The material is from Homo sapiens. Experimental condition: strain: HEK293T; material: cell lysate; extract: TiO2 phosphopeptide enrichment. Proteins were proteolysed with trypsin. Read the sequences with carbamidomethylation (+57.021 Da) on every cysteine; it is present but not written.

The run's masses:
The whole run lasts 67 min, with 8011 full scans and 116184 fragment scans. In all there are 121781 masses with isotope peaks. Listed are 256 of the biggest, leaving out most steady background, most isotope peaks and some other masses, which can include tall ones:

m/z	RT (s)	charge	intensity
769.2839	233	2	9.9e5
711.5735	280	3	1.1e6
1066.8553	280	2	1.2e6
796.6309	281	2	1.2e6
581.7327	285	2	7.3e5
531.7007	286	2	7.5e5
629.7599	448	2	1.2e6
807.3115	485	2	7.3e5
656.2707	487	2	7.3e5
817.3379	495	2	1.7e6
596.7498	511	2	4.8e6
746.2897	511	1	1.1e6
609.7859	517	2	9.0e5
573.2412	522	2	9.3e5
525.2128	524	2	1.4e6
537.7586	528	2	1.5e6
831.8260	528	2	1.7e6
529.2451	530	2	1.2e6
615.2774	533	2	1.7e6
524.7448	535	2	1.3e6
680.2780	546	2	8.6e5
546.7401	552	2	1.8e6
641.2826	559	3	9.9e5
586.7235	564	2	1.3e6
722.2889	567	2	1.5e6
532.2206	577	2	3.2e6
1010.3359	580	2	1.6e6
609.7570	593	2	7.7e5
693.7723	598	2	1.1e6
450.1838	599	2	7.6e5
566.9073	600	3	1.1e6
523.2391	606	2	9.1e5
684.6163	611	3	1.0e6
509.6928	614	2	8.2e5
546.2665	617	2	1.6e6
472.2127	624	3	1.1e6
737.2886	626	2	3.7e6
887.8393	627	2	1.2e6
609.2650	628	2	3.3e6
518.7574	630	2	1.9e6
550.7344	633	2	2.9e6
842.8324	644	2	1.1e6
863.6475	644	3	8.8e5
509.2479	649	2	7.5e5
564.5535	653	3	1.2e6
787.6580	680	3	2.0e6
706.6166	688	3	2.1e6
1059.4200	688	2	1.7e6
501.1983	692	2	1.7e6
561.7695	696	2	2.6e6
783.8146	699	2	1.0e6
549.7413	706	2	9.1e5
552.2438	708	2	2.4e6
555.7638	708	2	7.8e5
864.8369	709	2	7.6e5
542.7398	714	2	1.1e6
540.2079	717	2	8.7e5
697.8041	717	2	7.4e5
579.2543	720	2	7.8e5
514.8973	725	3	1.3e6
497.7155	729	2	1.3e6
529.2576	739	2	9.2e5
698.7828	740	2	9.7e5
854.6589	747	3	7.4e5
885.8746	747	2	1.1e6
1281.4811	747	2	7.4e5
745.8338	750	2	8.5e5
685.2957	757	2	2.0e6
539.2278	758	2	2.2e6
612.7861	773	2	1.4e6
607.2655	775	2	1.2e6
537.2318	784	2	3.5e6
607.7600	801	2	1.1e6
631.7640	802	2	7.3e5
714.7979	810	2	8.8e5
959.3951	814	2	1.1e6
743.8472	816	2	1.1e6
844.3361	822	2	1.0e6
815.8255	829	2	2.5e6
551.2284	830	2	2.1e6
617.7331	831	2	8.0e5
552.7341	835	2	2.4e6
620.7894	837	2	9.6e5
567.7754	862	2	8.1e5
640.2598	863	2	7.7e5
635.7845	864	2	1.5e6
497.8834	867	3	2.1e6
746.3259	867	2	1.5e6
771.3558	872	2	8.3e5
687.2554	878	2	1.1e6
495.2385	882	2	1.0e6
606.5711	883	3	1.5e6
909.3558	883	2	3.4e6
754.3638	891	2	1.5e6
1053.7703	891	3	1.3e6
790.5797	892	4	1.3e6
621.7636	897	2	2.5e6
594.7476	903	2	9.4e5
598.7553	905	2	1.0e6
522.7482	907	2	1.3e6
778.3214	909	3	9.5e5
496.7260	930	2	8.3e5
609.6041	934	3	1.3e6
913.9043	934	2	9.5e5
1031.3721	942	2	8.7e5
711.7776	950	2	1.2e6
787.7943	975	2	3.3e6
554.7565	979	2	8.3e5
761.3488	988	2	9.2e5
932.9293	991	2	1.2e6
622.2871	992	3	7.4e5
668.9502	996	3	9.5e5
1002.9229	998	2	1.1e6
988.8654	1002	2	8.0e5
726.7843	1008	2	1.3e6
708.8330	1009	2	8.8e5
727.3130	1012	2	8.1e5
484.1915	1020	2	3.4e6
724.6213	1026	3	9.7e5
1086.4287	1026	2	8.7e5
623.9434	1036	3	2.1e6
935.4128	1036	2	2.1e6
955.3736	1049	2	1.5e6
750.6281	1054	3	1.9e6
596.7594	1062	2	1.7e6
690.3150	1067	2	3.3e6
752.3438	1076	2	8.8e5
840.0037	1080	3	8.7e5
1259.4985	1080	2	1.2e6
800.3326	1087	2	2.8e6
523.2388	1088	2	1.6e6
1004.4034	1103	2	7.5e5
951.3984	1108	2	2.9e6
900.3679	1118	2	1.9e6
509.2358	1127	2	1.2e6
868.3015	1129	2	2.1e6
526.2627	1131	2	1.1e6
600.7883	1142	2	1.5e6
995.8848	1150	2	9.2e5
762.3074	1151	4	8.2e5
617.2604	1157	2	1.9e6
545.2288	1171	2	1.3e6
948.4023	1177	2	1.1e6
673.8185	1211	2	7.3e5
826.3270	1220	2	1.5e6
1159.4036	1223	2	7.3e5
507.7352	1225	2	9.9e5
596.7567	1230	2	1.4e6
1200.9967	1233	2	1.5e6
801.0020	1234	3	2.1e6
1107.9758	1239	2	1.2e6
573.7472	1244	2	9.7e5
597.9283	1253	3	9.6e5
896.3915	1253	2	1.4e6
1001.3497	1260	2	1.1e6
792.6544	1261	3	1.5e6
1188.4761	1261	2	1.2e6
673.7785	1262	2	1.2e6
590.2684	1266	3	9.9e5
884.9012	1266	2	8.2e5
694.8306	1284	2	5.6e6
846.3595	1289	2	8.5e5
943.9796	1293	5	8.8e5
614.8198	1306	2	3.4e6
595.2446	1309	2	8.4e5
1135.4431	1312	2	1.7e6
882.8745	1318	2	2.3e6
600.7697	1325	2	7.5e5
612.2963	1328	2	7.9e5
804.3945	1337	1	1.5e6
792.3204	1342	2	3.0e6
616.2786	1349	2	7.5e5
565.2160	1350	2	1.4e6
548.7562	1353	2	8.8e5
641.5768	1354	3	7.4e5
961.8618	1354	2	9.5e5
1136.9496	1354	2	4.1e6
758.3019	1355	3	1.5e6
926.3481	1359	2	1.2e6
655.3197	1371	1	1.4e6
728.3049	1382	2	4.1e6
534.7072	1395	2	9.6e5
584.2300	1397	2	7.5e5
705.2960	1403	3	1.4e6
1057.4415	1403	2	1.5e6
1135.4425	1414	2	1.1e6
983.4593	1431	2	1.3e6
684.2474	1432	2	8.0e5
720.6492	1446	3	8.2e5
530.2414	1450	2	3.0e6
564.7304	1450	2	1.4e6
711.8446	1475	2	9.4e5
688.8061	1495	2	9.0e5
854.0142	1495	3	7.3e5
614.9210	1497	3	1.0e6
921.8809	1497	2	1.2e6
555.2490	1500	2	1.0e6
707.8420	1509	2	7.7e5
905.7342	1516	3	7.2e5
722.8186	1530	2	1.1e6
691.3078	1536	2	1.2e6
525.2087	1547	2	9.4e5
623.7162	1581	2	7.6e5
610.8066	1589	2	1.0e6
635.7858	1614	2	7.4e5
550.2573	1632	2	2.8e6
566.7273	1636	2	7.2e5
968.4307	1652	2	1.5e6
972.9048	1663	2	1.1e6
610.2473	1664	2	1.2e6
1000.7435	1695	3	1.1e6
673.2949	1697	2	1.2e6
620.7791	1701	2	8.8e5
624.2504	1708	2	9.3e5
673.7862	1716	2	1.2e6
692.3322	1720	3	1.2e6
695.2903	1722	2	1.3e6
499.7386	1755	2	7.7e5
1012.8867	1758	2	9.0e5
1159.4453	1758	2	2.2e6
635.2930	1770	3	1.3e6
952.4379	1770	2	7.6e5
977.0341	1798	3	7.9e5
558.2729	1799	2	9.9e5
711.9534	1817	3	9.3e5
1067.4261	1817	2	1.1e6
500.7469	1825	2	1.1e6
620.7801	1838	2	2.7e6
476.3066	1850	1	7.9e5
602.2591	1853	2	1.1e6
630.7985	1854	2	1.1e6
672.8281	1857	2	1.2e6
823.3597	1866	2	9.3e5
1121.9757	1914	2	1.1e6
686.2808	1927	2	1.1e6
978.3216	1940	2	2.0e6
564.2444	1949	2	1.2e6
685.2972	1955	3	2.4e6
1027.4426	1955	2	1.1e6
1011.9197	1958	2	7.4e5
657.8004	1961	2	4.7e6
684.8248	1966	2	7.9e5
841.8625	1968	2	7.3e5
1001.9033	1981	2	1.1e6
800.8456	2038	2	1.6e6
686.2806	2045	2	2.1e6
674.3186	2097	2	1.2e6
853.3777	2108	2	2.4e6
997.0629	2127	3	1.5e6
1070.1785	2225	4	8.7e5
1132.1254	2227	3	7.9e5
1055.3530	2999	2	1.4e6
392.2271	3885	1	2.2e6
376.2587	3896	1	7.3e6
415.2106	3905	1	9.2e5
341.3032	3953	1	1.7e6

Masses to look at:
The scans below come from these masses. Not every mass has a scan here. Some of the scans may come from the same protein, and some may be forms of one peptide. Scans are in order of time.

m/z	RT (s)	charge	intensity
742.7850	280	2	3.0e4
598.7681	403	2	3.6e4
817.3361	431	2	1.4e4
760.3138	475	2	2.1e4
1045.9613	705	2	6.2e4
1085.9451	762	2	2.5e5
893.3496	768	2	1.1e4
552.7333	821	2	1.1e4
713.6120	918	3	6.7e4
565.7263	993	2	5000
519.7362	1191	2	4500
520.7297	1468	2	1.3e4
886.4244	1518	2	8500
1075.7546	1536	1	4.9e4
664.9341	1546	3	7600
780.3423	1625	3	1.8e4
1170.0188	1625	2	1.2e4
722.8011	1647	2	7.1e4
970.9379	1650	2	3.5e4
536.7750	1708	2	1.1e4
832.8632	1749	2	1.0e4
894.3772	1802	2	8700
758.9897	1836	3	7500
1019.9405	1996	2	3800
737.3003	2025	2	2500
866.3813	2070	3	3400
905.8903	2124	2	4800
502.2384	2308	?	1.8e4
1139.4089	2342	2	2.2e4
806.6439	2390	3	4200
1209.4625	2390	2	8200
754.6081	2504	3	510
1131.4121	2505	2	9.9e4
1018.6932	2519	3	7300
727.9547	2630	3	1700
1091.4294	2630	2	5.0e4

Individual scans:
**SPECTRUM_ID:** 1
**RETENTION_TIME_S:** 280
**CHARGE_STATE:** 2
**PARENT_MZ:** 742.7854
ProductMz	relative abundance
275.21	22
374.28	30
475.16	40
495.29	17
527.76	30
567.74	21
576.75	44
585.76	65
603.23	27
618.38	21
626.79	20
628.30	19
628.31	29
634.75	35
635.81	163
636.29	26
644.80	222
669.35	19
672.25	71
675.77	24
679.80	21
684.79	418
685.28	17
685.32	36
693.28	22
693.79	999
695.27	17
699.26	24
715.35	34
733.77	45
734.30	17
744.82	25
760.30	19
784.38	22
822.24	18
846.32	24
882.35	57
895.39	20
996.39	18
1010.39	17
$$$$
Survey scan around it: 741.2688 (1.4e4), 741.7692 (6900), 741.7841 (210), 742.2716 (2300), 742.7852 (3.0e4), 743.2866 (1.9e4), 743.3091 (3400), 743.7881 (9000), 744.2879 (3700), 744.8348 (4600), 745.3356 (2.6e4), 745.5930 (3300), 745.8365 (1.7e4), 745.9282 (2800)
First choice: SEEEQS(ph)SSS(ph)VKK - 0.60; SEEEQS(ph)SS(ph)SVKK - 0.25
These differ only in where the modification sits.
Source protein: Heterogeneous nuclear ribonucleoproteins C1/C2 (HNRNPC, P07910)
Peak assignments for the first candidate: 693.79 -> parent-H3PO4++; 672.25 -> b6-H3PO4; 585.76 -> y10-H3PO4++; 882.35 -> y7; 733.77 -> parent-H2O++; 475.16 -> b4; 634.75 -> y10++; 715.35 -> y6; 374.28 -> y3; 603.23 -> b5; 846.32 -> b8-H3PO4; 699.26 -> y11++; 275.21 -> y2; 628.30 -> y5; 1010.39 -> y8

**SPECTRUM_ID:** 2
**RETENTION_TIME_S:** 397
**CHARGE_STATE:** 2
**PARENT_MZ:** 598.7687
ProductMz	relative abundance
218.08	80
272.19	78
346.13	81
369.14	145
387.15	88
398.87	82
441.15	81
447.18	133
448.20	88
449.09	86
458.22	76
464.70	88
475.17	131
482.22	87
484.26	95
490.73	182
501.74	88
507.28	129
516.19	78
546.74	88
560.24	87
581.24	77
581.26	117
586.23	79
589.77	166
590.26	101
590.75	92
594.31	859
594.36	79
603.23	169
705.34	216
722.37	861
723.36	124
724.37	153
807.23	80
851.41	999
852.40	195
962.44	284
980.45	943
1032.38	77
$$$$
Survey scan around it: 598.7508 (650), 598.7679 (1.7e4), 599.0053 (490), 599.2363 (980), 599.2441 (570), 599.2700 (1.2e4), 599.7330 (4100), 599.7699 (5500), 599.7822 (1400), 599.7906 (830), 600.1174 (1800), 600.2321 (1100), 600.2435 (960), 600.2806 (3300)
First choice: SEEEQSSSSVK - 0.99
Source protein: Heterogeneous nuclear ribonucleoproteins C1/C2 (HNRNPC, P07910)
Peak assignments: 851.41 -> y8; 980.45 -> y9; 722.37 -> y7; 594.31 -> y6; 962.44 -> y9-H2O; 705.34 -> y7-NH3; 490.73 -> y9++; 603.23 -> b5; 589.77 -> parent-H2O++; 475.17 -> b4; 507.28 -> y5; 590.26 -> parent-NH3++; 546.74 -> y10-NH3++; 387.15 -> int. EEQ; 482.22 -> y9-NH3++; 346.13 -> b3; 516.19 -> int. EEEQ

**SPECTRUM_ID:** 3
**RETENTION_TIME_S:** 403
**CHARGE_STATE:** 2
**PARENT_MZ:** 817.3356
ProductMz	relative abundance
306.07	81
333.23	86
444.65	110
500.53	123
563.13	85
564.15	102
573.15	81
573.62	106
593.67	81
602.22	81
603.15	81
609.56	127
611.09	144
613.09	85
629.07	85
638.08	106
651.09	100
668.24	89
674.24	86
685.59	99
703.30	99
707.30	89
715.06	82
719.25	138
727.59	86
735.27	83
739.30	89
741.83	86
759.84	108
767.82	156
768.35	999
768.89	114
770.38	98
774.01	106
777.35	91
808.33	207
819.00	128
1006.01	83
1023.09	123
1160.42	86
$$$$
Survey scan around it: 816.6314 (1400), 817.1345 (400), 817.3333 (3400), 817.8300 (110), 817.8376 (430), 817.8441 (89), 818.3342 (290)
First choice: NDKSEEEQSSSS(ph)VK - 0.15; NDKSEEEQSSS(ph)SVK - 0.15; NDKSEEEQSS(ph)SSVK - 0.15; NDKSEEEQS(ph)SSSVK - 0.10
These differ only in where the modification sits.
Source protein: Heterogeneous nuclear ribonucleoproteins C1/C2 (HNRNPC, P07910), if the peptide is right
Peak assignments for the first candidate: 768.35 -> parent-H3PO4++; 808.33 -> parent-H2O++; 703.30 -> b6; 735.27 -> b13-H2O++

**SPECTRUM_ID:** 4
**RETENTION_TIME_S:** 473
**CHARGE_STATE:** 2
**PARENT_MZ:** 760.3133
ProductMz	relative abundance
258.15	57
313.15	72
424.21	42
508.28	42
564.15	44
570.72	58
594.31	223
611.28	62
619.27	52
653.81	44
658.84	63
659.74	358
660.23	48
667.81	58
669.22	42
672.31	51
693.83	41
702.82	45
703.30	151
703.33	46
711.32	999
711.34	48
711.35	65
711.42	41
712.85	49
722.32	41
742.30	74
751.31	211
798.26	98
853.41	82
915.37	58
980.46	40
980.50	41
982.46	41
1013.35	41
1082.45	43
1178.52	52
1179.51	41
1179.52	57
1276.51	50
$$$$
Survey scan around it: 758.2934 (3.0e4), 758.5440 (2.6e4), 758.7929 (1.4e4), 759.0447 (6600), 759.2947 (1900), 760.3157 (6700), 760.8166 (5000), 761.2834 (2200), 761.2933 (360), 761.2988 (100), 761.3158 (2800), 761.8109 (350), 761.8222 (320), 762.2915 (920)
Relative to scan 2, this peptide measures about 323.09 Da heavier. The peaks in common include scan 2's y6 and y9. Moved by the same mass: scan 2's b3 to 669.22 (b5 here), b4 to 798.26 (b6 here).
First choice: DKS(ph)EEEQSSSSVK - 0.99
Source protein: Heterogeneous nuclear ribonucleoproteins C1/C2 (HNRNPC, P07910)
Peak assignments: 711.32 -> parent-H3PO4++; 594.31 -> y6; 751.31 -> parent-H2O++; 798.26 -> b6; 313.15 -> b3-H3PO4; 915.37 -> b8-H3PO4; 1179.52 -> y11-H3PO4 isotope; 1178.52 -> y11-H3PO4; 1276.51 -> y11; 653.81 -> y12-H3PO4++; 669.22 -> b5; 1013.35 -> b8; 980.46 -> y9

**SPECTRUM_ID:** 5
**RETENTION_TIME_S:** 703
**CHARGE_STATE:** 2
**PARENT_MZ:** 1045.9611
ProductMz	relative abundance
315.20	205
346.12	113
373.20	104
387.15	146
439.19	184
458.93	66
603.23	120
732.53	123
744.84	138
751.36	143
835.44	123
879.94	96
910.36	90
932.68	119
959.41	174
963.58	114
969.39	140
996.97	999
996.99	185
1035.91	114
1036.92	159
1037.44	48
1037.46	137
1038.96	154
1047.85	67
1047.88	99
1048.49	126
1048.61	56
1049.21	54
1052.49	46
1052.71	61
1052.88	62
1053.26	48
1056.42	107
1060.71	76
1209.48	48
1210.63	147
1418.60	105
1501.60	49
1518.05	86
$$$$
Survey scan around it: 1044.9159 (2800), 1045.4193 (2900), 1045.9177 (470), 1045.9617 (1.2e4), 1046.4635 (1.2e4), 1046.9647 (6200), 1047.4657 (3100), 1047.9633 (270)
First choice: SEEEQSSSS(ph)VKKDETNVK - 0.20; SEEEQSS(ph)SSVKKDETNVK - 0.15; SEEEQSSS(ph)SVKKDETNVK - 0.10; SEEEQS(ph)SSSVKKDETNVK - 0.05
These differ only in where the modification sits.
Source protein: Heterogeneous nuclear ribonucleoproteins C1/C2 (HNRNPC, P07910), if the peptide is right
Peak assignments for the first candidate: 996.97 -> parent-H3PO4++; 387.15 -> int. EEQ; 744.84 -> y13++; 603.23 -> b5; 346.12 -> b3; 1501.60 -> b13; 1037.44 -> parent-NH3++

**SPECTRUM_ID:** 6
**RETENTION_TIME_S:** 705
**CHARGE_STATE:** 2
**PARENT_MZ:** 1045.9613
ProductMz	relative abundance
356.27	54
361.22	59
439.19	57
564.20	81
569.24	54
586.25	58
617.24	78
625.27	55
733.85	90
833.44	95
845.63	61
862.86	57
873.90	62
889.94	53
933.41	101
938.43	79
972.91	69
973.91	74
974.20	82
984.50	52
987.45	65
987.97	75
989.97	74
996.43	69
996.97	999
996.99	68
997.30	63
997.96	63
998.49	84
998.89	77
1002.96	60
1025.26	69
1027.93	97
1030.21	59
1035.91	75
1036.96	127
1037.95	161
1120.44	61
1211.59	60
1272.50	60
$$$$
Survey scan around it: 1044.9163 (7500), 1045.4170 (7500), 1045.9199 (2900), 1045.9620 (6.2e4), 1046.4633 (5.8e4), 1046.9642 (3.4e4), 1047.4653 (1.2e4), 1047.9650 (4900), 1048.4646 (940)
First choice: SEEEQSSSS(ph)VKKDETNVK - 0.20; S(ph)EEEQSSSSVKKDETNVK - 0.15; SEEEQSSS(ph)SVKKDETNVK - 0.10; SEEEQSS(ph)SSVKKDETNVK - 0.10
These differ only in where the modification sits.
Source protein: Heterogeneous nuclear ribonucleoproteins C1/C2 (HNRNPC, P07910), if the peptide is right
Peak assignments for the first candidate: 996.97 -> parent-H3PO4++; 1036.96 -> parent-H2O++; 833.44 -> y7; 972.91 -> b17++; 356.27 -> int. VKK

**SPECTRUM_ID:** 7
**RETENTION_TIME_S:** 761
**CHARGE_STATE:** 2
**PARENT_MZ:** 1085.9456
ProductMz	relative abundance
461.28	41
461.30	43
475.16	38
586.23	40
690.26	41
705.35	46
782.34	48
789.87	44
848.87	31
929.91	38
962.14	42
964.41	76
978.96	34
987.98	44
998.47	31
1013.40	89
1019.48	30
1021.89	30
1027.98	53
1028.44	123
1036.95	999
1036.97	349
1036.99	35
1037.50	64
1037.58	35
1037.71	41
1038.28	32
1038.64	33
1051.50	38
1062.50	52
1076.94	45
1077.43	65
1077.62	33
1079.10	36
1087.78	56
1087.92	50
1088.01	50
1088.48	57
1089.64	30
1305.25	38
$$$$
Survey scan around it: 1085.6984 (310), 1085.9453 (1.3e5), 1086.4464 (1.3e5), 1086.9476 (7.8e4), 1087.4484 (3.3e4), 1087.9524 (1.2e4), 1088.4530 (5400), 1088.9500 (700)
First choice: SEEEQSSS(ph)S(ph)VKKDETNVK - 0.25; SEEEQSS(ph)SS(ph)VKKDETNVK - 0.15; SEEEQSS(ph)S(ph)SVKKDETNVK - 0.10
These differ only in where the modification sits.
Source protein: Heterogeneous nuclear ribonucleoproteins C1/C2 (HNRNPC, P07910), if the peptide is right
Peak assignments for the first candidate: 1036.95 -> parent-H3PO4++; 1077.43 -> parent-NH3++; 705.35 -> y6; 1076.94 -> parent-H2O++; 461.28 -> y4; 690.26 -> b6; 475.16 -> b4; 848.87 -> y14++

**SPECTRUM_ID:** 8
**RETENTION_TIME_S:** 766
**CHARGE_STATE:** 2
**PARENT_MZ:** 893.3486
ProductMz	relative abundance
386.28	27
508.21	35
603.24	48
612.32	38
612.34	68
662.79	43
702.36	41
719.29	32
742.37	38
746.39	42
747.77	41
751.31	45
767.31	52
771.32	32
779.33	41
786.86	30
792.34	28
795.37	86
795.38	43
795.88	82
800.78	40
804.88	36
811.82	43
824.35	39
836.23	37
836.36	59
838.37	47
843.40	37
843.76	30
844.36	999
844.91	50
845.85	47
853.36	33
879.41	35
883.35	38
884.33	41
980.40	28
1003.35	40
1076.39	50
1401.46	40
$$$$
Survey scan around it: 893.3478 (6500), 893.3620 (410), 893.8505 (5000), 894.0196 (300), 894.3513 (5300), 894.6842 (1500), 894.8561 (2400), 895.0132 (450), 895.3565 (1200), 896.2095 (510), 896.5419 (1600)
First choice: VSSSRS(ph)VS(ph)GS(ph)PEPAAK - 0.20; VSS(ph)SRSVS(ph)GS(ph)PEPAAK - 0.20; VSSS(ph)RSVS(ph)GS(ph)PEPAAK - 0.15; VSS(ph)SRS(ph)VSGS(ph)PEPAAK - 0.05
These differ only in where the modification sits.
Source protein: Serine/arginine repetitive matrix protein 1 (SRRM1, Q8IYB3), if the peptide is right
Peak assignments for the first candidate: 844.36 -> parent-H3PO4++; 612.34 -> y6; 836.36 -> y8; 1076.39 -> b10-H3PO4; 751.31 -> y14-H3PO4++; 779.33 -> y7; 747.77 -> y13-H2O++; 884.33 -> parent-H2O++; 1003.35 -> y9; 771.32 -> b15-H3PO4++

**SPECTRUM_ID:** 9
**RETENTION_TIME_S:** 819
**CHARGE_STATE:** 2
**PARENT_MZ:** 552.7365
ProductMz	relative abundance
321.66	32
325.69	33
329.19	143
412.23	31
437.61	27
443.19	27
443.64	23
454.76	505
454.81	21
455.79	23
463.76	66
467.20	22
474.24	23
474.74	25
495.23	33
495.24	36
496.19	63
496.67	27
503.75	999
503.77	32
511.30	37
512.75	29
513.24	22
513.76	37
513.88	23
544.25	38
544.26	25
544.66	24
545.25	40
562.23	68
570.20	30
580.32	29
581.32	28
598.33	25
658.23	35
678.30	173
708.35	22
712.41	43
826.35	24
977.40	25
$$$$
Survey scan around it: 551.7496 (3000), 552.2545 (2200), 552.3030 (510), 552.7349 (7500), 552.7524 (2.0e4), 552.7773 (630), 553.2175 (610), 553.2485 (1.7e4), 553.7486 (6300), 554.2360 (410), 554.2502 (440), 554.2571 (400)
First choice: S(ph)RVSVS(ph)PGR - 0.65; SRVS(ph)VS(ph)PGR - 0.25
These differ only in where the modification sits.
Source protein: Serine/arginine repetitive matrix protein 1 (SRRM1, Q8IYB3)
Peak assignments for the first candidate: 503.75 -> parent-H3PO4++; 678.30 -> b6-H3PO4; 329.19 -> y3; 496.19 -> y4; 511.30 -> b5-H3PO4; 412.23 -> b4-H3PO4

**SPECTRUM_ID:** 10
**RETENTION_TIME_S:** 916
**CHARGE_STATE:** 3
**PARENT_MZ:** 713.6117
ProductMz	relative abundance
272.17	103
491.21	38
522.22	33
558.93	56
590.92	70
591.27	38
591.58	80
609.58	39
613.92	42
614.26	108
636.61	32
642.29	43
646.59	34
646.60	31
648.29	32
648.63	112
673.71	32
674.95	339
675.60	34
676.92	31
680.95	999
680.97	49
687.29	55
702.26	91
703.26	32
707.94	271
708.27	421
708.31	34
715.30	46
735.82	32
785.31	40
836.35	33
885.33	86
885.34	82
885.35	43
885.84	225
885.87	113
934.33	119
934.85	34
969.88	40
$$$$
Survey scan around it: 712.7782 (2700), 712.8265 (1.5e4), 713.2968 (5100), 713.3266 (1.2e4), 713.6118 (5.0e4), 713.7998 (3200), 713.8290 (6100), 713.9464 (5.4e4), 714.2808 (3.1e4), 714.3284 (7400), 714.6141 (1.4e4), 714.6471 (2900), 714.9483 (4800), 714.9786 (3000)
First choice: NSS(ph)PEDRYEEQERS(ph)PR - 0.65; NS(ph)SPEDRYEEQERS(ph)PR - 0.15
These differ only in where the modification sits.
Source protein: Pre-mRNA-splicing factor CWC22 homolog (CWC22, Q9HCG8)
Peak assignments for the first candidate: 680.95 -> parent-H3PO4+++; 708.27 -> b11++; 707.94 -> parent-NH3+++; 934.33 -> b14++; 885.87 -> y13++; 272.17 -> y2; 885.34 -> b14-H3PO4++; 590.92 -> y13+++; 715.30 -> y10++; 491.21 -> y7++; 646.59 -> y14+++

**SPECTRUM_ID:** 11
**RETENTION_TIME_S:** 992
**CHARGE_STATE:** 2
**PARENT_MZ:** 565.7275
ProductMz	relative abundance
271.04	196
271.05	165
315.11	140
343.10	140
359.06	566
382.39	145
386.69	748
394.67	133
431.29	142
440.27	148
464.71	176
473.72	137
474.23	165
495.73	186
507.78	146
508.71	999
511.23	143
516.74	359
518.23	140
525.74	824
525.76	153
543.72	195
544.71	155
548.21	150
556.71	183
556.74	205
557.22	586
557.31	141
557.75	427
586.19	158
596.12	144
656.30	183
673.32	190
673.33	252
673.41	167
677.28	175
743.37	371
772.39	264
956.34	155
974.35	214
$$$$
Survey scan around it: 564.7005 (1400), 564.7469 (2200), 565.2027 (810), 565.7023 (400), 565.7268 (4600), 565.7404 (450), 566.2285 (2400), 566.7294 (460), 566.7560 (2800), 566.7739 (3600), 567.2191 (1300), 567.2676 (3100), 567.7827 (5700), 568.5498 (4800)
First choice: DY(ph)VY(ph)VRR - 0.90
Source protein: StAR-related lipid transfer protein 7, mitochondrial (STARD7, Q9NQZ5)
Peak assignments: 386.69 -> y5++; 557.22 -> parent-NH3++; 359.06 -> b2; 516.74 -> parent-H3PO4++; 772.39 -> y5; 673.32 -> y4; 556.71 -> parent-H2O++; 656.30 -> y4-NH3; 956.34 -> b6

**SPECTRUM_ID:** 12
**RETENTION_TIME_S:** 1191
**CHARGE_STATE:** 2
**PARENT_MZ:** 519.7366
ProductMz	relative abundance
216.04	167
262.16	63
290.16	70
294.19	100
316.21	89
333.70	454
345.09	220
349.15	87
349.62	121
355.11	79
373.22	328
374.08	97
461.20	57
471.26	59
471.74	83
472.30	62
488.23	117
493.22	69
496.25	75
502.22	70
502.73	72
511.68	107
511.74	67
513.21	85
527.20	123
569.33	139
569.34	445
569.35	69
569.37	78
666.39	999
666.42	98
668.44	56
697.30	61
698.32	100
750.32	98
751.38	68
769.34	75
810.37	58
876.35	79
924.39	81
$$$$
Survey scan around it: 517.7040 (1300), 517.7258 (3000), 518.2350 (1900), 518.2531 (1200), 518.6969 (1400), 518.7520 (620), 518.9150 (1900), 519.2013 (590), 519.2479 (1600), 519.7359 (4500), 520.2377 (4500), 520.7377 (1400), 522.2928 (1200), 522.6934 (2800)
First choice: Y(ph)EPPVPTR - 0.98
Source protein: 26S proteasome regulatory subunit 4 (PSMC1, P62191)
Peak assignments: 666.39 -> y6; 333.70 -> y6++; 569.34 -> y5; 373.22 -> y3; 345.09 -> a2; 216.04 -> a1

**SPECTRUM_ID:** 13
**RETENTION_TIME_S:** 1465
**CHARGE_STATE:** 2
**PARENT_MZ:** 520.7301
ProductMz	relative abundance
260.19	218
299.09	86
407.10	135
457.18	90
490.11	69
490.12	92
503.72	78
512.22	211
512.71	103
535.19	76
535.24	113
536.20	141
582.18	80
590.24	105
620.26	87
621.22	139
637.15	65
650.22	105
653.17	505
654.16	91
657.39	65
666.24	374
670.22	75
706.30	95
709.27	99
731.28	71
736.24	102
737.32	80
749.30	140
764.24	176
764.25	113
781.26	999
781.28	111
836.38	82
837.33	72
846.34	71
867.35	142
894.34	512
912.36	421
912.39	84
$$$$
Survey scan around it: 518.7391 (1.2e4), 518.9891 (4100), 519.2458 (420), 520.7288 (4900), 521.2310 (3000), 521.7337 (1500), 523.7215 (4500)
First choice: KYY(ph)MDLK - 0.99
Source protein: Transcriptional activator protein Pur-alpha (PURA, Q00577)
Peak assignments: 781.26 -> b5; 894.34 -> b6; 653.17 -> int. YY(ph)MD; 912.36 -> y6; 666.24 -> b4; 260.19 -> y2; 512.22 -> parent-NH3++; 764.24 -> b5-NH3; 749.30 -> y5; 407.10 -> int. YY(ph); 535.19 -> b3; 731.28 -> y5-H2O; 490.11 -> int. Y(ph)MD

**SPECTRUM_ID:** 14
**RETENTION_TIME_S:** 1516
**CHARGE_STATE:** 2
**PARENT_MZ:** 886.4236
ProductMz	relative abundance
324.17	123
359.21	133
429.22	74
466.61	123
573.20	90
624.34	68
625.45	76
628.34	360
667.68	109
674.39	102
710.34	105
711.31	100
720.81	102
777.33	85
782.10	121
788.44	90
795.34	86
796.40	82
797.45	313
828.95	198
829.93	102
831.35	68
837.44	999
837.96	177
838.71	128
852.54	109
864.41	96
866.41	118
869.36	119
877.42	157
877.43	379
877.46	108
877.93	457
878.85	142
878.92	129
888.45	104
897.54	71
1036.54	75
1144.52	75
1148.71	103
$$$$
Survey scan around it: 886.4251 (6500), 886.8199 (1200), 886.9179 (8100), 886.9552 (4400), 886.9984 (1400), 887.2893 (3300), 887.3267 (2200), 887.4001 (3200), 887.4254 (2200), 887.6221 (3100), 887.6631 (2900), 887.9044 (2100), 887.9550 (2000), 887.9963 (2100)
First choice: KTES(ph)PIKLS(ph)PATPSR - 0.55; KT(ph)ESPIKLS(ph)PATPSR - 0.35
These differ only in where the modification sits.
Source protein: ATPase MORC2 (MORC2, Q9Y6X9)
Peak assignments for the first candidate: 837.44 -> parent-H3PO4++; 628.34 -> y6; 877.42 -> parent-H2O++; 359.21 -> y3; 864.41 -> b7; 795.34 -> y7; 777.33 -> y7-H2O; 1036.54 -> y9; 1144.52 -> b9

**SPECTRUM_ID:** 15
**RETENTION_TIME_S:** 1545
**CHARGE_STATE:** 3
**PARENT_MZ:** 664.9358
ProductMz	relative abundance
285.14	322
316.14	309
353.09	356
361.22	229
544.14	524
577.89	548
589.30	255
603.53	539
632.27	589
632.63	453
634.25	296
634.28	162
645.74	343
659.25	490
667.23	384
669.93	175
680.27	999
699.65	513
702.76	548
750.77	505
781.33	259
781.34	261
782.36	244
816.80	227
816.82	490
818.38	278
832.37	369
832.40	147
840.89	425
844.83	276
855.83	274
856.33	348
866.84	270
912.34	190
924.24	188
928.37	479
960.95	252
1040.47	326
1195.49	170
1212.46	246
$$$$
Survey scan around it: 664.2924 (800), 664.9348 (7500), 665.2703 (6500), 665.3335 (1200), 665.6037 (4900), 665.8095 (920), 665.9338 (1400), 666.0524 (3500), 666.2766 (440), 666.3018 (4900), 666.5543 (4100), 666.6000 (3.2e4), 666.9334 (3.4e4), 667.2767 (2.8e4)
First choice: HFGYEFHY(ph)ENNNVDK - 0.99
Source protein: tRNA (carboxymethyluridine(34)-5-O)-methyltransferase ALKBH8 (ALKBH8, Q96BT7)
Peak assignments: 680.27 -> y10++; 632.27 -> parent-H3PO4+++; 702.76 -> b10++; 750.77 -> b11-H2O++; 659.25 -> parent-NH3+++; 928.37 -> y14++; 832.37 -> y7; 645.74 -> b9++; 285.14 -> b2; 634.25 -> b5; 781.33 -> b6; 589.30 -> y5; 1212.46 -> y9; 816.80 -> b12++

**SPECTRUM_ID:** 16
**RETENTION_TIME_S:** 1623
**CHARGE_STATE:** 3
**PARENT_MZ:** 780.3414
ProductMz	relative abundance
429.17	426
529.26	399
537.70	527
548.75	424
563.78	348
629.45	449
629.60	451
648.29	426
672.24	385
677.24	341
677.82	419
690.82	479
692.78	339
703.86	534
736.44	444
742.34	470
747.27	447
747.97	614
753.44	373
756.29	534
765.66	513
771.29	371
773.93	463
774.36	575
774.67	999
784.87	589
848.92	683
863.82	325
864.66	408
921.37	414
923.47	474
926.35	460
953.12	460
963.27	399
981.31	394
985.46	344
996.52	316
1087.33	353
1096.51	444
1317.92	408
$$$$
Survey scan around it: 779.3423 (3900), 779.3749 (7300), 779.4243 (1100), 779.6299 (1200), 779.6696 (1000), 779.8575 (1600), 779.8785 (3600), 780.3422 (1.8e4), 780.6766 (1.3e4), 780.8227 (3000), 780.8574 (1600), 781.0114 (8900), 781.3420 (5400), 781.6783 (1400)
First choice: DY(ph)HFKVDNDENEHQLSLR - 0.90
Source protein: Nucleophosmin (NPM1, P06748)
Peak assignments: 774.67 -> parent-NH3+++; 848.92 -> y14++; 784.87 -> y13++; 926.35 -> b14++; 677.82 -> y11++; 672.24 -> b10++; 753.44 -> y6; 771.29 -> b5; 996.52 -> y8

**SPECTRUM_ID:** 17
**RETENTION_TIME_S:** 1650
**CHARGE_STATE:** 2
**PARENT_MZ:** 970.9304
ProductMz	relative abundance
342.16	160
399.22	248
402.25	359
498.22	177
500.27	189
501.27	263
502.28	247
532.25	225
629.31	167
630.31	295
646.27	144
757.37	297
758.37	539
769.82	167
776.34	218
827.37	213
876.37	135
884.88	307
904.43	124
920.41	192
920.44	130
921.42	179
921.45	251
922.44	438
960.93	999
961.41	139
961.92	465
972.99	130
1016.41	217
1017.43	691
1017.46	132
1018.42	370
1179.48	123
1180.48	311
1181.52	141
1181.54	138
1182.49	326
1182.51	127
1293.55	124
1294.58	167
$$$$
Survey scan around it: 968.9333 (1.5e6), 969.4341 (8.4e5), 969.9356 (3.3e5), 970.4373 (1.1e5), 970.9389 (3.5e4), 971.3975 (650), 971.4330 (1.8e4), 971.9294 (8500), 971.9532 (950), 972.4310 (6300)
First choice: RSSASLSGSSSSSSS(ph)SRSR at M+1 - 0.15; RSSASLSGSSSSSSSS(ph)RSR at M+1 - 0.10; RSSASLSGSSSSSSSSRS(ph)R at M+1 - 0.10; RSSASLSGSSSSSS(ph)SSRSR at M+1 - 0.10
These differ only in where the modification sits.
Source protein: Serine/arginine repetitive matrix protein 1 (SRRM1, Q8IYB3), if the peptide is right
Peak assignments for the first candidate: 961.92 -> parent-NH3++; 922.44 -> y9-H3PO4; 921.45 -> parent-H3PO4++; 769.82 -> y15++; 961.41 -> parent-H2O++; 1181.54 -> b13; 920.44 -> b10

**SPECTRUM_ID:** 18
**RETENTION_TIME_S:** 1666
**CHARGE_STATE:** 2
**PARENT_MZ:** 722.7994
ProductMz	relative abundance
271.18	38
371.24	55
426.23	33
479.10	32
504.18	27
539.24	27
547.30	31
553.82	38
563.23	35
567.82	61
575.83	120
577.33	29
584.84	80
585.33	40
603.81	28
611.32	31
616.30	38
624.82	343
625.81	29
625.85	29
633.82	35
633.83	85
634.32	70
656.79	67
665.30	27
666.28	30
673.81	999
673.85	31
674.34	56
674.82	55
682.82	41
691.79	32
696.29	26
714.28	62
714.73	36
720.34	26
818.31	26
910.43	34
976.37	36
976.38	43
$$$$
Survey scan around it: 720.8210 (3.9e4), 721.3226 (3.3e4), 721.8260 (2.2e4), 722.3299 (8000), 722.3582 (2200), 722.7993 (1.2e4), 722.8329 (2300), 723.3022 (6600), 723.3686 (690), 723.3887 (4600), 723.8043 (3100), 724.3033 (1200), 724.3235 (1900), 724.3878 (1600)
First choice: DMGSRDSASS(ph)VPR - 0.25; DMGSRDS(ph)ASSVPR - 0.15; DMGS(ph)RDSASSVPR - 0.10; DMGSRDSAS(ph)SVPR - 0.10
These differ only in where the modification sits.
Source protein: tRNA (carboxymethyluridine(34)-5-O)-methyltransferase ALKBH8 (ALKBH8, Q96BT7), if the peptide is right
Peak assignments for the first candidate: 673.81 -> parent-H3PO4++; 714.28 -> parent-NH3++; 371.24 -> y3; 976.38 -> b10-H3PO4; 616.30 -> y12-H3PO4++

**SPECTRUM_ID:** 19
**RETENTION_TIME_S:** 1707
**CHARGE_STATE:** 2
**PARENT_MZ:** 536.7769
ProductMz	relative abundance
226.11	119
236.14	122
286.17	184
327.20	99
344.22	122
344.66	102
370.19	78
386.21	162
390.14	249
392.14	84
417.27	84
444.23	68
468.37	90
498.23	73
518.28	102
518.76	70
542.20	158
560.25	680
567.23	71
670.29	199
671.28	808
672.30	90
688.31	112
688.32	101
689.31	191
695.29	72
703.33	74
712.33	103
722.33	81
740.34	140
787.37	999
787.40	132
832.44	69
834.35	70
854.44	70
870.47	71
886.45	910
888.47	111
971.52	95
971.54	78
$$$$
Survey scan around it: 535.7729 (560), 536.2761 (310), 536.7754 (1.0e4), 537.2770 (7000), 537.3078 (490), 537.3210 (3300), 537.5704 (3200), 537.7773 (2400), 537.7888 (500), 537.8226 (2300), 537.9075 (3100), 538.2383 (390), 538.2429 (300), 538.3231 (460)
First choice: SVVVQGLY(ph)K - 0.99
Source protein: Kelch repeat and BTB domain-containing protein 2 (KBTBD2, Q8IY47)
Peak assignments: 787.37 -> y6; 886.45 -> y7; 671.28 -> y5-NH3; 560.25 -> y4; 390.14 -> y2; 286.17 -> b3; 542.20 -> int. QGLY(ph); 688.31 -> y5; 344.66 -> y5++; 327.20 -> int. VVQ

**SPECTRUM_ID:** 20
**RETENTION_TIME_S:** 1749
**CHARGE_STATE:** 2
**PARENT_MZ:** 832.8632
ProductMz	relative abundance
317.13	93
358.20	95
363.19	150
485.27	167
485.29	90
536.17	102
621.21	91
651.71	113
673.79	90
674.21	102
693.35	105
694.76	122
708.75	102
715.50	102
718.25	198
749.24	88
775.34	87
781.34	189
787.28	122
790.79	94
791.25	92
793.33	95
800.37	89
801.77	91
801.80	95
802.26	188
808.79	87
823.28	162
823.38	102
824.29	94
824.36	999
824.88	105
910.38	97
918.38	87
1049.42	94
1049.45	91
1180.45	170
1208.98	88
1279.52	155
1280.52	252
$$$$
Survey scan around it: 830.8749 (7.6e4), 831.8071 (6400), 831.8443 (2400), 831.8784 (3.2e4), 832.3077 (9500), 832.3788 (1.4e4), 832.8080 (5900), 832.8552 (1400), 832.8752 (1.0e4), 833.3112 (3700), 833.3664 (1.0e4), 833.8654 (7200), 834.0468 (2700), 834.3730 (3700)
First choice: ATNVVMNY(ph)SEIESK - 0.80; ATNVVMNYS(ph)EIESK - 0.10
These differ only in where the modification sits.
Source protein: Clathrin interactor 1 (CLINT1, Q14677)
Peak assignments for the first candidate: 1180.45 -> y9; 485.27 -> b5; 1279.52 -> y10; 363.19 -> y3

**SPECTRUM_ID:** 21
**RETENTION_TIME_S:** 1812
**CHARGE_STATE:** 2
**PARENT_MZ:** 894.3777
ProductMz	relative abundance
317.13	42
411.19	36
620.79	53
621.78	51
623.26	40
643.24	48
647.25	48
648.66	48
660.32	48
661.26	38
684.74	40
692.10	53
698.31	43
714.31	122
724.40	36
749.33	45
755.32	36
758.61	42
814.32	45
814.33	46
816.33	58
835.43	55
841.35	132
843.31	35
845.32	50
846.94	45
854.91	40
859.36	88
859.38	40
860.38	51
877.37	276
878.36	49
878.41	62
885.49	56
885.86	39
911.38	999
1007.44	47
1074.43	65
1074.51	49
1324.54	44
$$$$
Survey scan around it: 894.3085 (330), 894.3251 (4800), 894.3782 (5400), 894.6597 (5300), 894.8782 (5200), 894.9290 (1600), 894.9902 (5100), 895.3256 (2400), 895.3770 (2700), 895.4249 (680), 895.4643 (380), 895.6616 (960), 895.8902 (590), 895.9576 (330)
First choice: GFATSSYYPPAGGGY(ph)GR - 0.90
Source protein: Homeobox protein Hox-B6 (HOXB6, P17509)
Peak assignments: 911.38 -> y9; 877.37 -> b8; 714.31 -> b7; 859.36 -> b8-H2O; 1074.43 -> y10; 814.33 -> y8; 1324.54 -> y12; 885.86 -> parent-NH3++

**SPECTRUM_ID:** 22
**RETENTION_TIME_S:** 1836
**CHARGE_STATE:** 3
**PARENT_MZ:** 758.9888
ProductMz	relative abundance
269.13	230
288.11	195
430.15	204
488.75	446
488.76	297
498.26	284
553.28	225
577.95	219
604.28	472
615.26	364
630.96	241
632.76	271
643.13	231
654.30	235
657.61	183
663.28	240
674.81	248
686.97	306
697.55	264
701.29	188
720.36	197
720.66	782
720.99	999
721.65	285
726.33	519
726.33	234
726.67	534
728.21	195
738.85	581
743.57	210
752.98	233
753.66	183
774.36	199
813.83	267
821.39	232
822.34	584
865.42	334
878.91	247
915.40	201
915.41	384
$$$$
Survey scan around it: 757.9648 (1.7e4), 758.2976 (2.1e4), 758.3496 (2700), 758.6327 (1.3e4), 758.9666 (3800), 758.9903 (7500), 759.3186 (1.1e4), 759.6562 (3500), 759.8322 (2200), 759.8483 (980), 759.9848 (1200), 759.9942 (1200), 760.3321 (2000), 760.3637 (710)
First choice: ESACALS(ph)GADEQPPFHPEPR - 0.90
Source protein: Homeobox protein Hox-B6 (HOXB6, P17509)
Peak assignments: 822.34 -> y14++; 738.85 -> y13++; 726.33 -> parent-H3PO4+++; 865.42 -> y16-H3PO4++; 488.76 -> y8++; 498.26 -> y4; 813.83 -> y14-NH3++; 674.81 -> y11++; 663.28 -> y17+++; 752.98 -> parent-H2O+++; 288.11 -> b3; 701.29 -> b7-H3PO4

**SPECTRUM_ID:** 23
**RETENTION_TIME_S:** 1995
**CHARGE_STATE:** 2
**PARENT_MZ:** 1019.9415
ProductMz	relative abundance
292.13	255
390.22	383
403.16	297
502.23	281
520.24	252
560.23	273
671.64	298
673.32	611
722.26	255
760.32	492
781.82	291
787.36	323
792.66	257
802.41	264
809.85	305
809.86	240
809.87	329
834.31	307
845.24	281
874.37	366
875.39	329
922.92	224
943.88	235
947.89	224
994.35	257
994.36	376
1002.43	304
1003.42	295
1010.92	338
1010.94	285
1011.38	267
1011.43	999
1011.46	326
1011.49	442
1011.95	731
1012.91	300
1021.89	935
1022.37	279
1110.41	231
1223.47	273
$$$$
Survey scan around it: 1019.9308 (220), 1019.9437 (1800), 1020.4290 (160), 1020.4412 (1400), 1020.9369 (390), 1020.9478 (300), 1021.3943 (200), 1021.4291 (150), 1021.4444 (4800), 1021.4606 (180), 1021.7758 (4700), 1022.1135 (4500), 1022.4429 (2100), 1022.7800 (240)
First choice: QYEVGLQNLCNSYQS(ph)R - 0.55; QYEVGLQNLCNS(ph)YQSR - 0.30; QYEVGLQNLCNSY(ph)QSR - 0.05
These differ only in where the modification sits.
Source protein: ATPase MORC2 (MORC2, Q9Y6X9)
Peak assignments for the first candidate: 1011.43 -> parent-NH3++; 673.32 -> b6-NH3; 760.32 -> y12++; 874.37 -> y14++; 834.31 -> y6; 403.16 -> b3-H2O; 1010.94 -> parent-H2O++; 502.23 -> b4-H2O; 560.23 -> b5-NH3; 994.35 -> y7; 292.13 -> b2; 520.24 -> b4; 809.86 -> y13++

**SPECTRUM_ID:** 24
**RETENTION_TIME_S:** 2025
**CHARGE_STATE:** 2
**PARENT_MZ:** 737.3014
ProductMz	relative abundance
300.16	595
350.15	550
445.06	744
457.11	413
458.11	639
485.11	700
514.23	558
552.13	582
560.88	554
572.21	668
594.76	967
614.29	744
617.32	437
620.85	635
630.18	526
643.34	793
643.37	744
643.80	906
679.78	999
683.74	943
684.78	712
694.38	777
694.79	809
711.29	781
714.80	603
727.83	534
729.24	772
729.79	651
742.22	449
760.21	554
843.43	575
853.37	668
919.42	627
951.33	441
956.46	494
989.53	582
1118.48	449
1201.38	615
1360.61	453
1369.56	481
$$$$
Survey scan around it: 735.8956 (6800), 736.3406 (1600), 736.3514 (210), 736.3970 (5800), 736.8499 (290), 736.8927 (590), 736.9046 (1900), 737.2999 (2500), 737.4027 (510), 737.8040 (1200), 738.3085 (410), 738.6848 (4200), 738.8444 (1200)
First choice: S(ph)NGYEEAYSVFK - 0.65; SNGY(ph)EEAYSVFK - 0.25
These differ only in where the modification sits.
Source protein: Platelet-activating factor acetylhydrolase IB subunit beta (PAFAH1B1, P43034)
Peak assignments for the first candidate: 643.34 -> y5; 485.11 -> b4-NH3; 843.43 -> y7; 760.21 -> b6; 742.22 -> b6-H2O

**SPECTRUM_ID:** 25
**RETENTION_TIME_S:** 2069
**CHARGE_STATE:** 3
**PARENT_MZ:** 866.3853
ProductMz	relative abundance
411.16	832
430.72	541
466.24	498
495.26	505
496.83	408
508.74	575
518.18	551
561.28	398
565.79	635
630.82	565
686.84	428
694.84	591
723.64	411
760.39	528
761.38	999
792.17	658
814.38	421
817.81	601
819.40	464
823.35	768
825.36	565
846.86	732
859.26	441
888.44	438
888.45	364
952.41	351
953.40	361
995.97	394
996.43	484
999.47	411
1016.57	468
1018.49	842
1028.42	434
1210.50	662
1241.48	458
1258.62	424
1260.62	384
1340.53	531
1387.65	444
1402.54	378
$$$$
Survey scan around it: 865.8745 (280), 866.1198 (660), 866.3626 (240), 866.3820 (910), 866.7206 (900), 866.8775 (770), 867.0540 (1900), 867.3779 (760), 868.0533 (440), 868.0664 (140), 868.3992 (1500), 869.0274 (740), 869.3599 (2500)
First choice: (pyro)-QLAHQAQQQLEEEEEDTPVS(ph)PK - 0.55; (pyro)-QLAHQAQQQLEEEEEDT(ph)PVSPK - 0.30
These differ only in where the modification sits.
Source protein: Probable ATP-dependent RNA helicase DHX34 (DHX34, Q14147)
Peak assignments for the first candidate: 411.16 -> y3; 823.35 -> y7; 846.86 -> y14-NH3++; 1210.50 -> y10; 508.74 -> b9++; 1387.65 -> b12; 888.44 -> b8; 1258.62 -> b11; 814.38 -> b14-H2O++; 999.47 -> b9-NH3; 561.28 -> b5; 952.41 -> y8

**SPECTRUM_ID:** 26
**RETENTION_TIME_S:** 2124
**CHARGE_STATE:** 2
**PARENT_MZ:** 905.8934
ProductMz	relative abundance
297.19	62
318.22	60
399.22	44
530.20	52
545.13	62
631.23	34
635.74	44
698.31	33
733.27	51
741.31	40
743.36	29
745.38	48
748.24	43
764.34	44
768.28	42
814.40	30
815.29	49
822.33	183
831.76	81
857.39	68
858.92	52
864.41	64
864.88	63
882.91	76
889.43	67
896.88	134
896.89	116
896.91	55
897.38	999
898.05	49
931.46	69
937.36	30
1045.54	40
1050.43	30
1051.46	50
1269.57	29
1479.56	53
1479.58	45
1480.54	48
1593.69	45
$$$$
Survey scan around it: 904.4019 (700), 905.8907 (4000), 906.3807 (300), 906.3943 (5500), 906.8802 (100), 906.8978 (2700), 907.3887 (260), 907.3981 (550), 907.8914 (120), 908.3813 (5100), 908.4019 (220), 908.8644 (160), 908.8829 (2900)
First choice: ELCNMILDCCAQQR - 0.60
Source protein: Pre-mRNA-splicing factor CWC22 homolog (CWC22, Q9HCG8), if the peptide is right
Peak assignments: 897.38 -> parent-NH3++; 822.33 -> y6; 896.88 -> parent-H2O++; 857.39 -> b7-NH3; 631.23 -> b5-NH3; 937.36 -> y7; 1050.43 -> y8

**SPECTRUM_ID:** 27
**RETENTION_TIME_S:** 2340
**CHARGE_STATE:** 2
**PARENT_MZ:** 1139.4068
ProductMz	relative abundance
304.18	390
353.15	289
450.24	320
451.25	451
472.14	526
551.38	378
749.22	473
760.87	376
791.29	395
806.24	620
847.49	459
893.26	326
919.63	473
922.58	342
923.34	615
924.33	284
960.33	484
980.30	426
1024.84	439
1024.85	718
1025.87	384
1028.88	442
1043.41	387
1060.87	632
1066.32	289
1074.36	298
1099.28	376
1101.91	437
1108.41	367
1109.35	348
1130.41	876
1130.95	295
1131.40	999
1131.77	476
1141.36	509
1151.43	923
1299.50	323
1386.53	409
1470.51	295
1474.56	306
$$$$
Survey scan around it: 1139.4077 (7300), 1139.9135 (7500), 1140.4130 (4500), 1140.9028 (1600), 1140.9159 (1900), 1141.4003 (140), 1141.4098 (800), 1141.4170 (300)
First choice: SAAEM(ox)Y(ph)GSSFDLDY(ph)DFQR - 0.98
Source protein: a variant or close relative of Heterogeneous nuclear ribonucleoproteins C1/C2 (HNRNPC, P07910)
Peak assignments: 1151.43 -> y8; 1130.41 -> parent-H2O++; 1024.85 -> y15++; 806.24 -> b7; 472.14 -> int. LDY(ph); 960.33 -> y14++; 749.22 -> b6; 980.30 -> b9; 1109.35 -> b10-H2O; 893.26 -> b8; 450.24 -> y3; 1470.51 -> b13

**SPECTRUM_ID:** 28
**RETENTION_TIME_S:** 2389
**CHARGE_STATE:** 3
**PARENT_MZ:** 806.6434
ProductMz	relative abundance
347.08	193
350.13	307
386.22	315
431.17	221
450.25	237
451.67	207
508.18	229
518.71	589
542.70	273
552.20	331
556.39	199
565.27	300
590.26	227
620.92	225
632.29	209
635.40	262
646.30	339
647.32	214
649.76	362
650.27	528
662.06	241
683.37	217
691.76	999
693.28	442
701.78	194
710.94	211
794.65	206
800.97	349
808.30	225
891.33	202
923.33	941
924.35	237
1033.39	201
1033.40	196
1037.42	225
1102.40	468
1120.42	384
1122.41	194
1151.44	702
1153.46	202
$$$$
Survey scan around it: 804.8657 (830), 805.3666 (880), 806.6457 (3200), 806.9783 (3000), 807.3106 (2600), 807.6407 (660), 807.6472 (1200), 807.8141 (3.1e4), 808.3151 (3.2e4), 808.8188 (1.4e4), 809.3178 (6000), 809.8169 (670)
Compared with scan 27, this peptide measures about 140.11 Da heavier. Recurring here: scan 27's y3 and y8. Moved by the same mass: that scan's b8 to 1033.39 (b9 here), b9 to 1120.42 (b10 here).
First choice: RSAAEMY(ph)GSSFDLDY(ph)DFQR - 0.99
Source protein: a variant or close relative of Heterogeneous nuclear ribonucleoproteins C1/C2 (HNRNPC, P07910)
Peak assignments: 691.76 -> b12++; 923.33 -> y6; 1151.44 -> y8; 518.71 -> y7++; 650.27 -> y9++ isotope; 1102.40 -> b10-H2O; 693.28 -> y10++; 1120.42 -> b10; 649.76 -> y9++; 800.97 -> parent-NH3+++; 646.30 -> b6; 552.20 -> b10-NH3++; 386.22 -> b4; 565.27 -> y4; 450.25 -> y3; 508.18 -> b9-H2O++; 808.30 -> y5; 1033.39 -> b9; 1122.41 -> b18++

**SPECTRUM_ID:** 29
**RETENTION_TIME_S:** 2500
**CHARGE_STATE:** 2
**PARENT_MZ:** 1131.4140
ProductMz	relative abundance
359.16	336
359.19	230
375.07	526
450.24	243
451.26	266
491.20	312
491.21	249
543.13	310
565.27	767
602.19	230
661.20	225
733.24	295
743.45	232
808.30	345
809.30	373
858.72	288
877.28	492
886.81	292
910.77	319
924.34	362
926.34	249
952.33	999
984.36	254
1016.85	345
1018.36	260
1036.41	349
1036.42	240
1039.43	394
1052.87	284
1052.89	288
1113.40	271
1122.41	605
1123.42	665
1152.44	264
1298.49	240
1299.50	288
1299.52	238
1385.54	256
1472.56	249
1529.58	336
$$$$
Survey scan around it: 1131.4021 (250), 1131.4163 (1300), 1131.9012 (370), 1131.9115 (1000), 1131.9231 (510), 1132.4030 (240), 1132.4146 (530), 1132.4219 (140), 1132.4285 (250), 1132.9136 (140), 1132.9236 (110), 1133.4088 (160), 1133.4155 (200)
Against scan 27, the neutral mass is about 15.99 Da lighter. The peaks in common include that scan's y3. Shifted by that mass, divided by the ion's charge: that scan's b8 to 877.28, y14++ to 952.33, y15++ to 1016.85.
First choice: SAAEMY(ph)GSSFDLDY(ph)DFQR - 0.95
Source protein: a variant or close relative of Heterogeneous nuclear ribonucleoproteins C1/C2 (HNRNPC, P07910)
Peak assignments: 952.33 -> y14++; 565.27 -> y4; 1122.41 -> parent-H2O++; 877.28 -> b8; 1036.41 -> y7; 808.30 -> y5; 1016.85 -> y15++; 359.16 -> b4; 1529.58 -> y12; 886.81 -> y13++; 1299.50 -> y9 isotope; 1385.54 -> y10; 491.21 -> int. FDLD; 1472.56 -> y11; 450.24 -> y3; 1298.49 -> y9

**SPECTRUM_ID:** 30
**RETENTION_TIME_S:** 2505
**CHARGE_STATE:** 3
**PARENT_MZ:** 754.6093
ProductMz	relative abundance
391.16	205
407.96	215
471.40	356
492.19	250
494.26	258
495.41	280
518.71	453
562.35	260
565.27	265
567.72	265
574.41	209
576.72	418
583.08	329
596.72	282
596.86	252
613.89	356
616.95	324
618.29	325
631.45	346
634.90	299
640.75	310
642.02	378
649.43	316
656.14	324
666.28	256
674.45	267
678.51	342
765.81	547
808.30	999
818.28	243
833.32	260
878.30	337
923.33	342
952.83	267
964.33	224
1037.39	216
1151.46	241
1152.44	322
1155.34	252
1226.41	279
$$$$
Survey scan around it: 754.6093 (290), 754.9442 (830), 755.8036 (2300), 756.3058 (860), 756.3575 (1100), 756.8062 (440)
Against scan 28, the neutral mass is about 156.10 Da lighter. The peaks in common include that scan's y4, y5, y6 and y7++.
First choice: SAAEMY(ph)GSSFDLDY(ph)DFQR - 0.50; S(ph)AAEMYGSSFDLDY(ph)DFQR - 0.15; SAAEMYGS(ph)SFDLDY(ph)DFQR - 0.10; SAAEMYGSS(ph)FDLDY(ph)DFQR - 0.10
These differ only in where the modification sits.
Source protein: a variant or close relative of Heterogeneous nuclear ribonucleoproteins C1/C2 (HNRNPC, P07910)
Peak assignments for the first candidate: 808.30 -> y5; 518.71 -> y7++; 923.33 -> y6; 878.30 -> y13-NH3++; 640.75 -> y9-H2O++; 1226.41 -> b11; 565.27 -> y4; 567.72 -> y8-NH3++

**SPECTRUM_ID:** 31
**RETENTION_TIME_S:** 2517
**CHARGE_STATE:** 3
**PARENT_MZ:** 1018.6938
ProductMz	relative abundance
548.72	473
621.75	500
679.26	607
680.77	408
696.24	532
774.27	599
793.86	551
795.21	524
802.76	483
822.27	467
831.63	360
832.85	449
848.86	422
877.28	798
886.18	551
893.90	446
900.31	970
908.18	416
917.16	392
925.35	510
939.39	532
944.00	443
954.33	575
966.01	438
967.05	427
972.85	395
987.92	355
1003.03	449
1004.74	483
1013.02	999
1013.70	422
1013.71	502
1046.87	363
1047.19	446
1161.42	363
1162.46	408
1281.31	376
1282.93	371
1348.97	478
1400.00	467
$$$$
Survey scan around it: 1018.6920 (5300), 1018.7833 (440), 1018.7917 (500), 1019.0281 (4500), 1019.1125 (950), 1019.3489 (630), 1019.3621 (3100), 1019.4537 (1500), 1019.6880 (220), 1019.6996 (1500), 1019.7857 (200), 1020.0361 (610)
First choice: SAAEMY(ph)GSSFDLDY(ph)DFQRDYY(ph)DR - 0.30; SAAEMY(ph)GSSFDLDY(ph)DFQRDY(ph)YDR - 0.15; SAAEMY(ph)GSS(ph)FDLDYDFQRDYY(ph)DR - 0.05
These differ only in where the modification sits.
Source protein: a variant or close relative of Heterogeneous nuclear ribonucleoproteins C1/C2 (HNRNPC, P07910), if the peptide is right
Peak assignments for the first candidate: 1013.02 -> parent-NH3+++; 877.28 -> b8; 679.26 -> y9++; 696.24 -> y4; 621.75 -> y8++; 1282.93 -> y18++; 1161.42 -> y17++

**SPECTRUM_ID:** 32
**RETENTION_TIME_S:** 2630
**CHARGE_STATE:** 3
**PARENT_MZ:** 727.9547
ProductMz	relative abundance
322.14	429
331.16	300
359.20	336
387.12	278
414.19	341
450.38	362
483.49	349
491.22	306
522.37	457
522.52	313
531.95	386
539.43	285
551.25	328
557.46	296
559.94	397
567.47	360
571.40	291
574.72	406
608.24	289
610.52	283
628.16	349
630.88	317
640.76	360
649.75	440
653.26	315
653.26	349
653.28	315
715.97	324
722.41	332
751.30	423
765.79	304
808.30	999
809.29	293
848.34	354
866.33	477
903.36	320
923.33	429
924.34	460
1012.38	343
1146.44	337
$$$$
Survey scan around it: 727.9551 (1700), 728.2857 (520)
Against scan 28, the neutral mass is about 236.07 Da lighter. The peaks in common include scan 28's y5, y6 and y9++.
First choice: SAAEMYGSSFDLDY(ph)DFQR - 0.90
Source protein: a variant or close relative of Heterogeneous nuclear ribonucleoproteins C1/C2 (HNRNPC, P07910)
Peak assignments: 808.30 -> y5; 866.33 -> b9-H2O; 924.34 -> y6 isotope; 649.75 -> y9++; 322.14 -> int. SSF; 923.33 -> y6; 640.76 -> y9-H2O++; 1012.38 -> y16++; 1146.44 -> b11; 903.36 -> y14-H2O++; 653.26 -> b6

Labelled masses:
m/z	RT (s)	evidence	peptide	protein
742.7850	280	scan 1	SEEEQS(ph)SSS(ph)VKK (site uncertain)	HNRNPC
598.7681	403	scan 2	SEEEQSSSSVK	HNRNPC
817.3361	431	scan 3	NDKSEEEQSSSS(ph)VK (only a guess)	HNRNPC, if the peptide is right
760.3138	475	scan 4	DKS(ph)EEEQSSSSVK	HNRNPC
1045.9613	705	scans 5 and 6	SEEEQSSSS(ph)VKKDETNVK (only a guess)	HNRNPC, if the peptide is right
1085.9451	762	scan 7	SEEEQSSS(ph)S(ph)VKKDETNVK (only a guess)	HNRNPC, if the peptide is right
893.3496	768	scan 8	VSSSRS(ph)VS(ph)GS(ph)PEPAAK (only a guess)	SRRM1, if the peptide is right
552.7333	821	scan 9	S(ph)RVSVS(ph)PGR (site uncertain)	SRRM1
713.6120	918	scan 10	NSS(ph)PEDRYEEQERS(ph)PR (site uncertain)	CWC22
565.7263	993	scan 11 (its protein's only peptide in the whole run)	DY(ph)VY(ph)VRR	STARD7 (rests on one peptide)
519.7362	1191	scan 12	Y(ph)EPPVPTR	PSMC1
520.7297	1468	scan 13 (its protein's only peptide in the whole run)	KYY(ph)MDLK	PURA (rests on one peptide)
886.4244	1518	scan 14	KTES(ph)PIKLS(ph)PATPSR (site uncertain)	MORC2
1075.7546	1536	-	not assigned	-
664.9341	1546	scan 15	HFGYEFHY(ph)ENNNVDK	ALKBH8
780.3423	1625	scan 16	DY(ph)HFKVDNDENEHQLSLR	NPM1
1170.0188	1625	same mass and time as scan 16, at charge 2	DY(ph)HFKVDNDENEHQLSLR	NPM1
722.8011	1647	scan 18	DMGSRDSASS(ph)VPR (only a guess)	ALKBH8, if the peptide is right
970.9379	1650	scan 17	RSSASLSGSSSSSSS(ph)SRSR at M+1 (only a guess)	SRRM1, if the peptide is right
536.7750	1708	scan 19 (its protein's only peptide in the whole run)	SVVVQGLY(ph)K	KBTBD2 (rests on one peptide)
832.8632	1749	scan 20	ATNVVMNY(ph)SEIESK (site uncertain)	CLINT1
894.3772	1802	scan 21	GFATSSYYPPAGGGY(ph)GR	HOXB6
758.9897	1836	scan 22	ESACALS(ph)GADEQPPFHPEPR	HOXB6
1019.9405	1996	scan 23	QYEVGLQNLCNSYQS(ph)R (site uncertain)	MORC2
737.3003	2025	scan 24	S(ph)NGYEEAYSVFK (site uncertain)	PAFAH1B1
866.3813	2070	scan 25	(pyro)-QLAHQAQQQLEEEEEDTPVS(ph)PK (site uncertain)	DHX34
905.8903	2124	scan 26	ELCNMILDCCAQQR (uncertain)	CWC22, if the peptide is right
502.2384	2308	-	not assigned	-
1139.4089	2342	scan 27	SAAEM(ox)Y(ph)GSSFDLDY(ph)DFQR	a variant or close relative of HNRNPC
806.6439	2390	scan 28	RSAAEMY(ph)GSSFDLDY(ph)DFQR	a variant or close relative of HNRNPC
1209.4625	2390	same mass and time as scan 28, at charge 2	RSAAEMY(ph)GSSFDLDY(ph)DFQR	a variant or close relative of HNRNPC
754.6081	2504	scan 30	SAAEMY(ph)GSSFDLDY(ph)DFQR (site uncertain)	a variant or close relative of HNRNPC
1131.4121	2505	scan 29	SAAEMY(ph)GSSFDLDY(ph)DFQR	a variant or close relative of HNRNPC
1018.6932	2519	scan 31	SAAEMY(ph)GSSFDLDY(ph)DFQRDYY(ph)DR (only a guess)	a variant or close relative of HNRNPC, if the peptide is right
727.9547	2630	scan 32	SAAEMYGSSFDLDY(ph)DFQR	a variant or close relative of HNRNPC
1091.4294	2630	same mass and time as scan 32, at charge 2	SAAEMYGSSFDLDY(ph)DFQR	a variant or close relative of HNRNPC

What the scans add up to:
- Scans 1, 2, 4, 27, 28, 29, 30 and 32: 5 peptides of Heterogeneous nuclear ribonucleoproteins C1/C2 (HNRNPC, P07910) or of its close relatives. Scans 3, 5, 6, 7 and 31 may belong here too.
- Scans 14 and 23: 2 peptides of ATPase MORC2 (MORC2, Q9Y6X9). These scans cover residues 722-736 and 953-968 of its 1032 residues.
- Scans 21 and 22: 2 peptides of Homeobox protein Hox-B6 (HOXB6, P17509). These scans cover residues 52-68 and 85-104 of its 224 residues.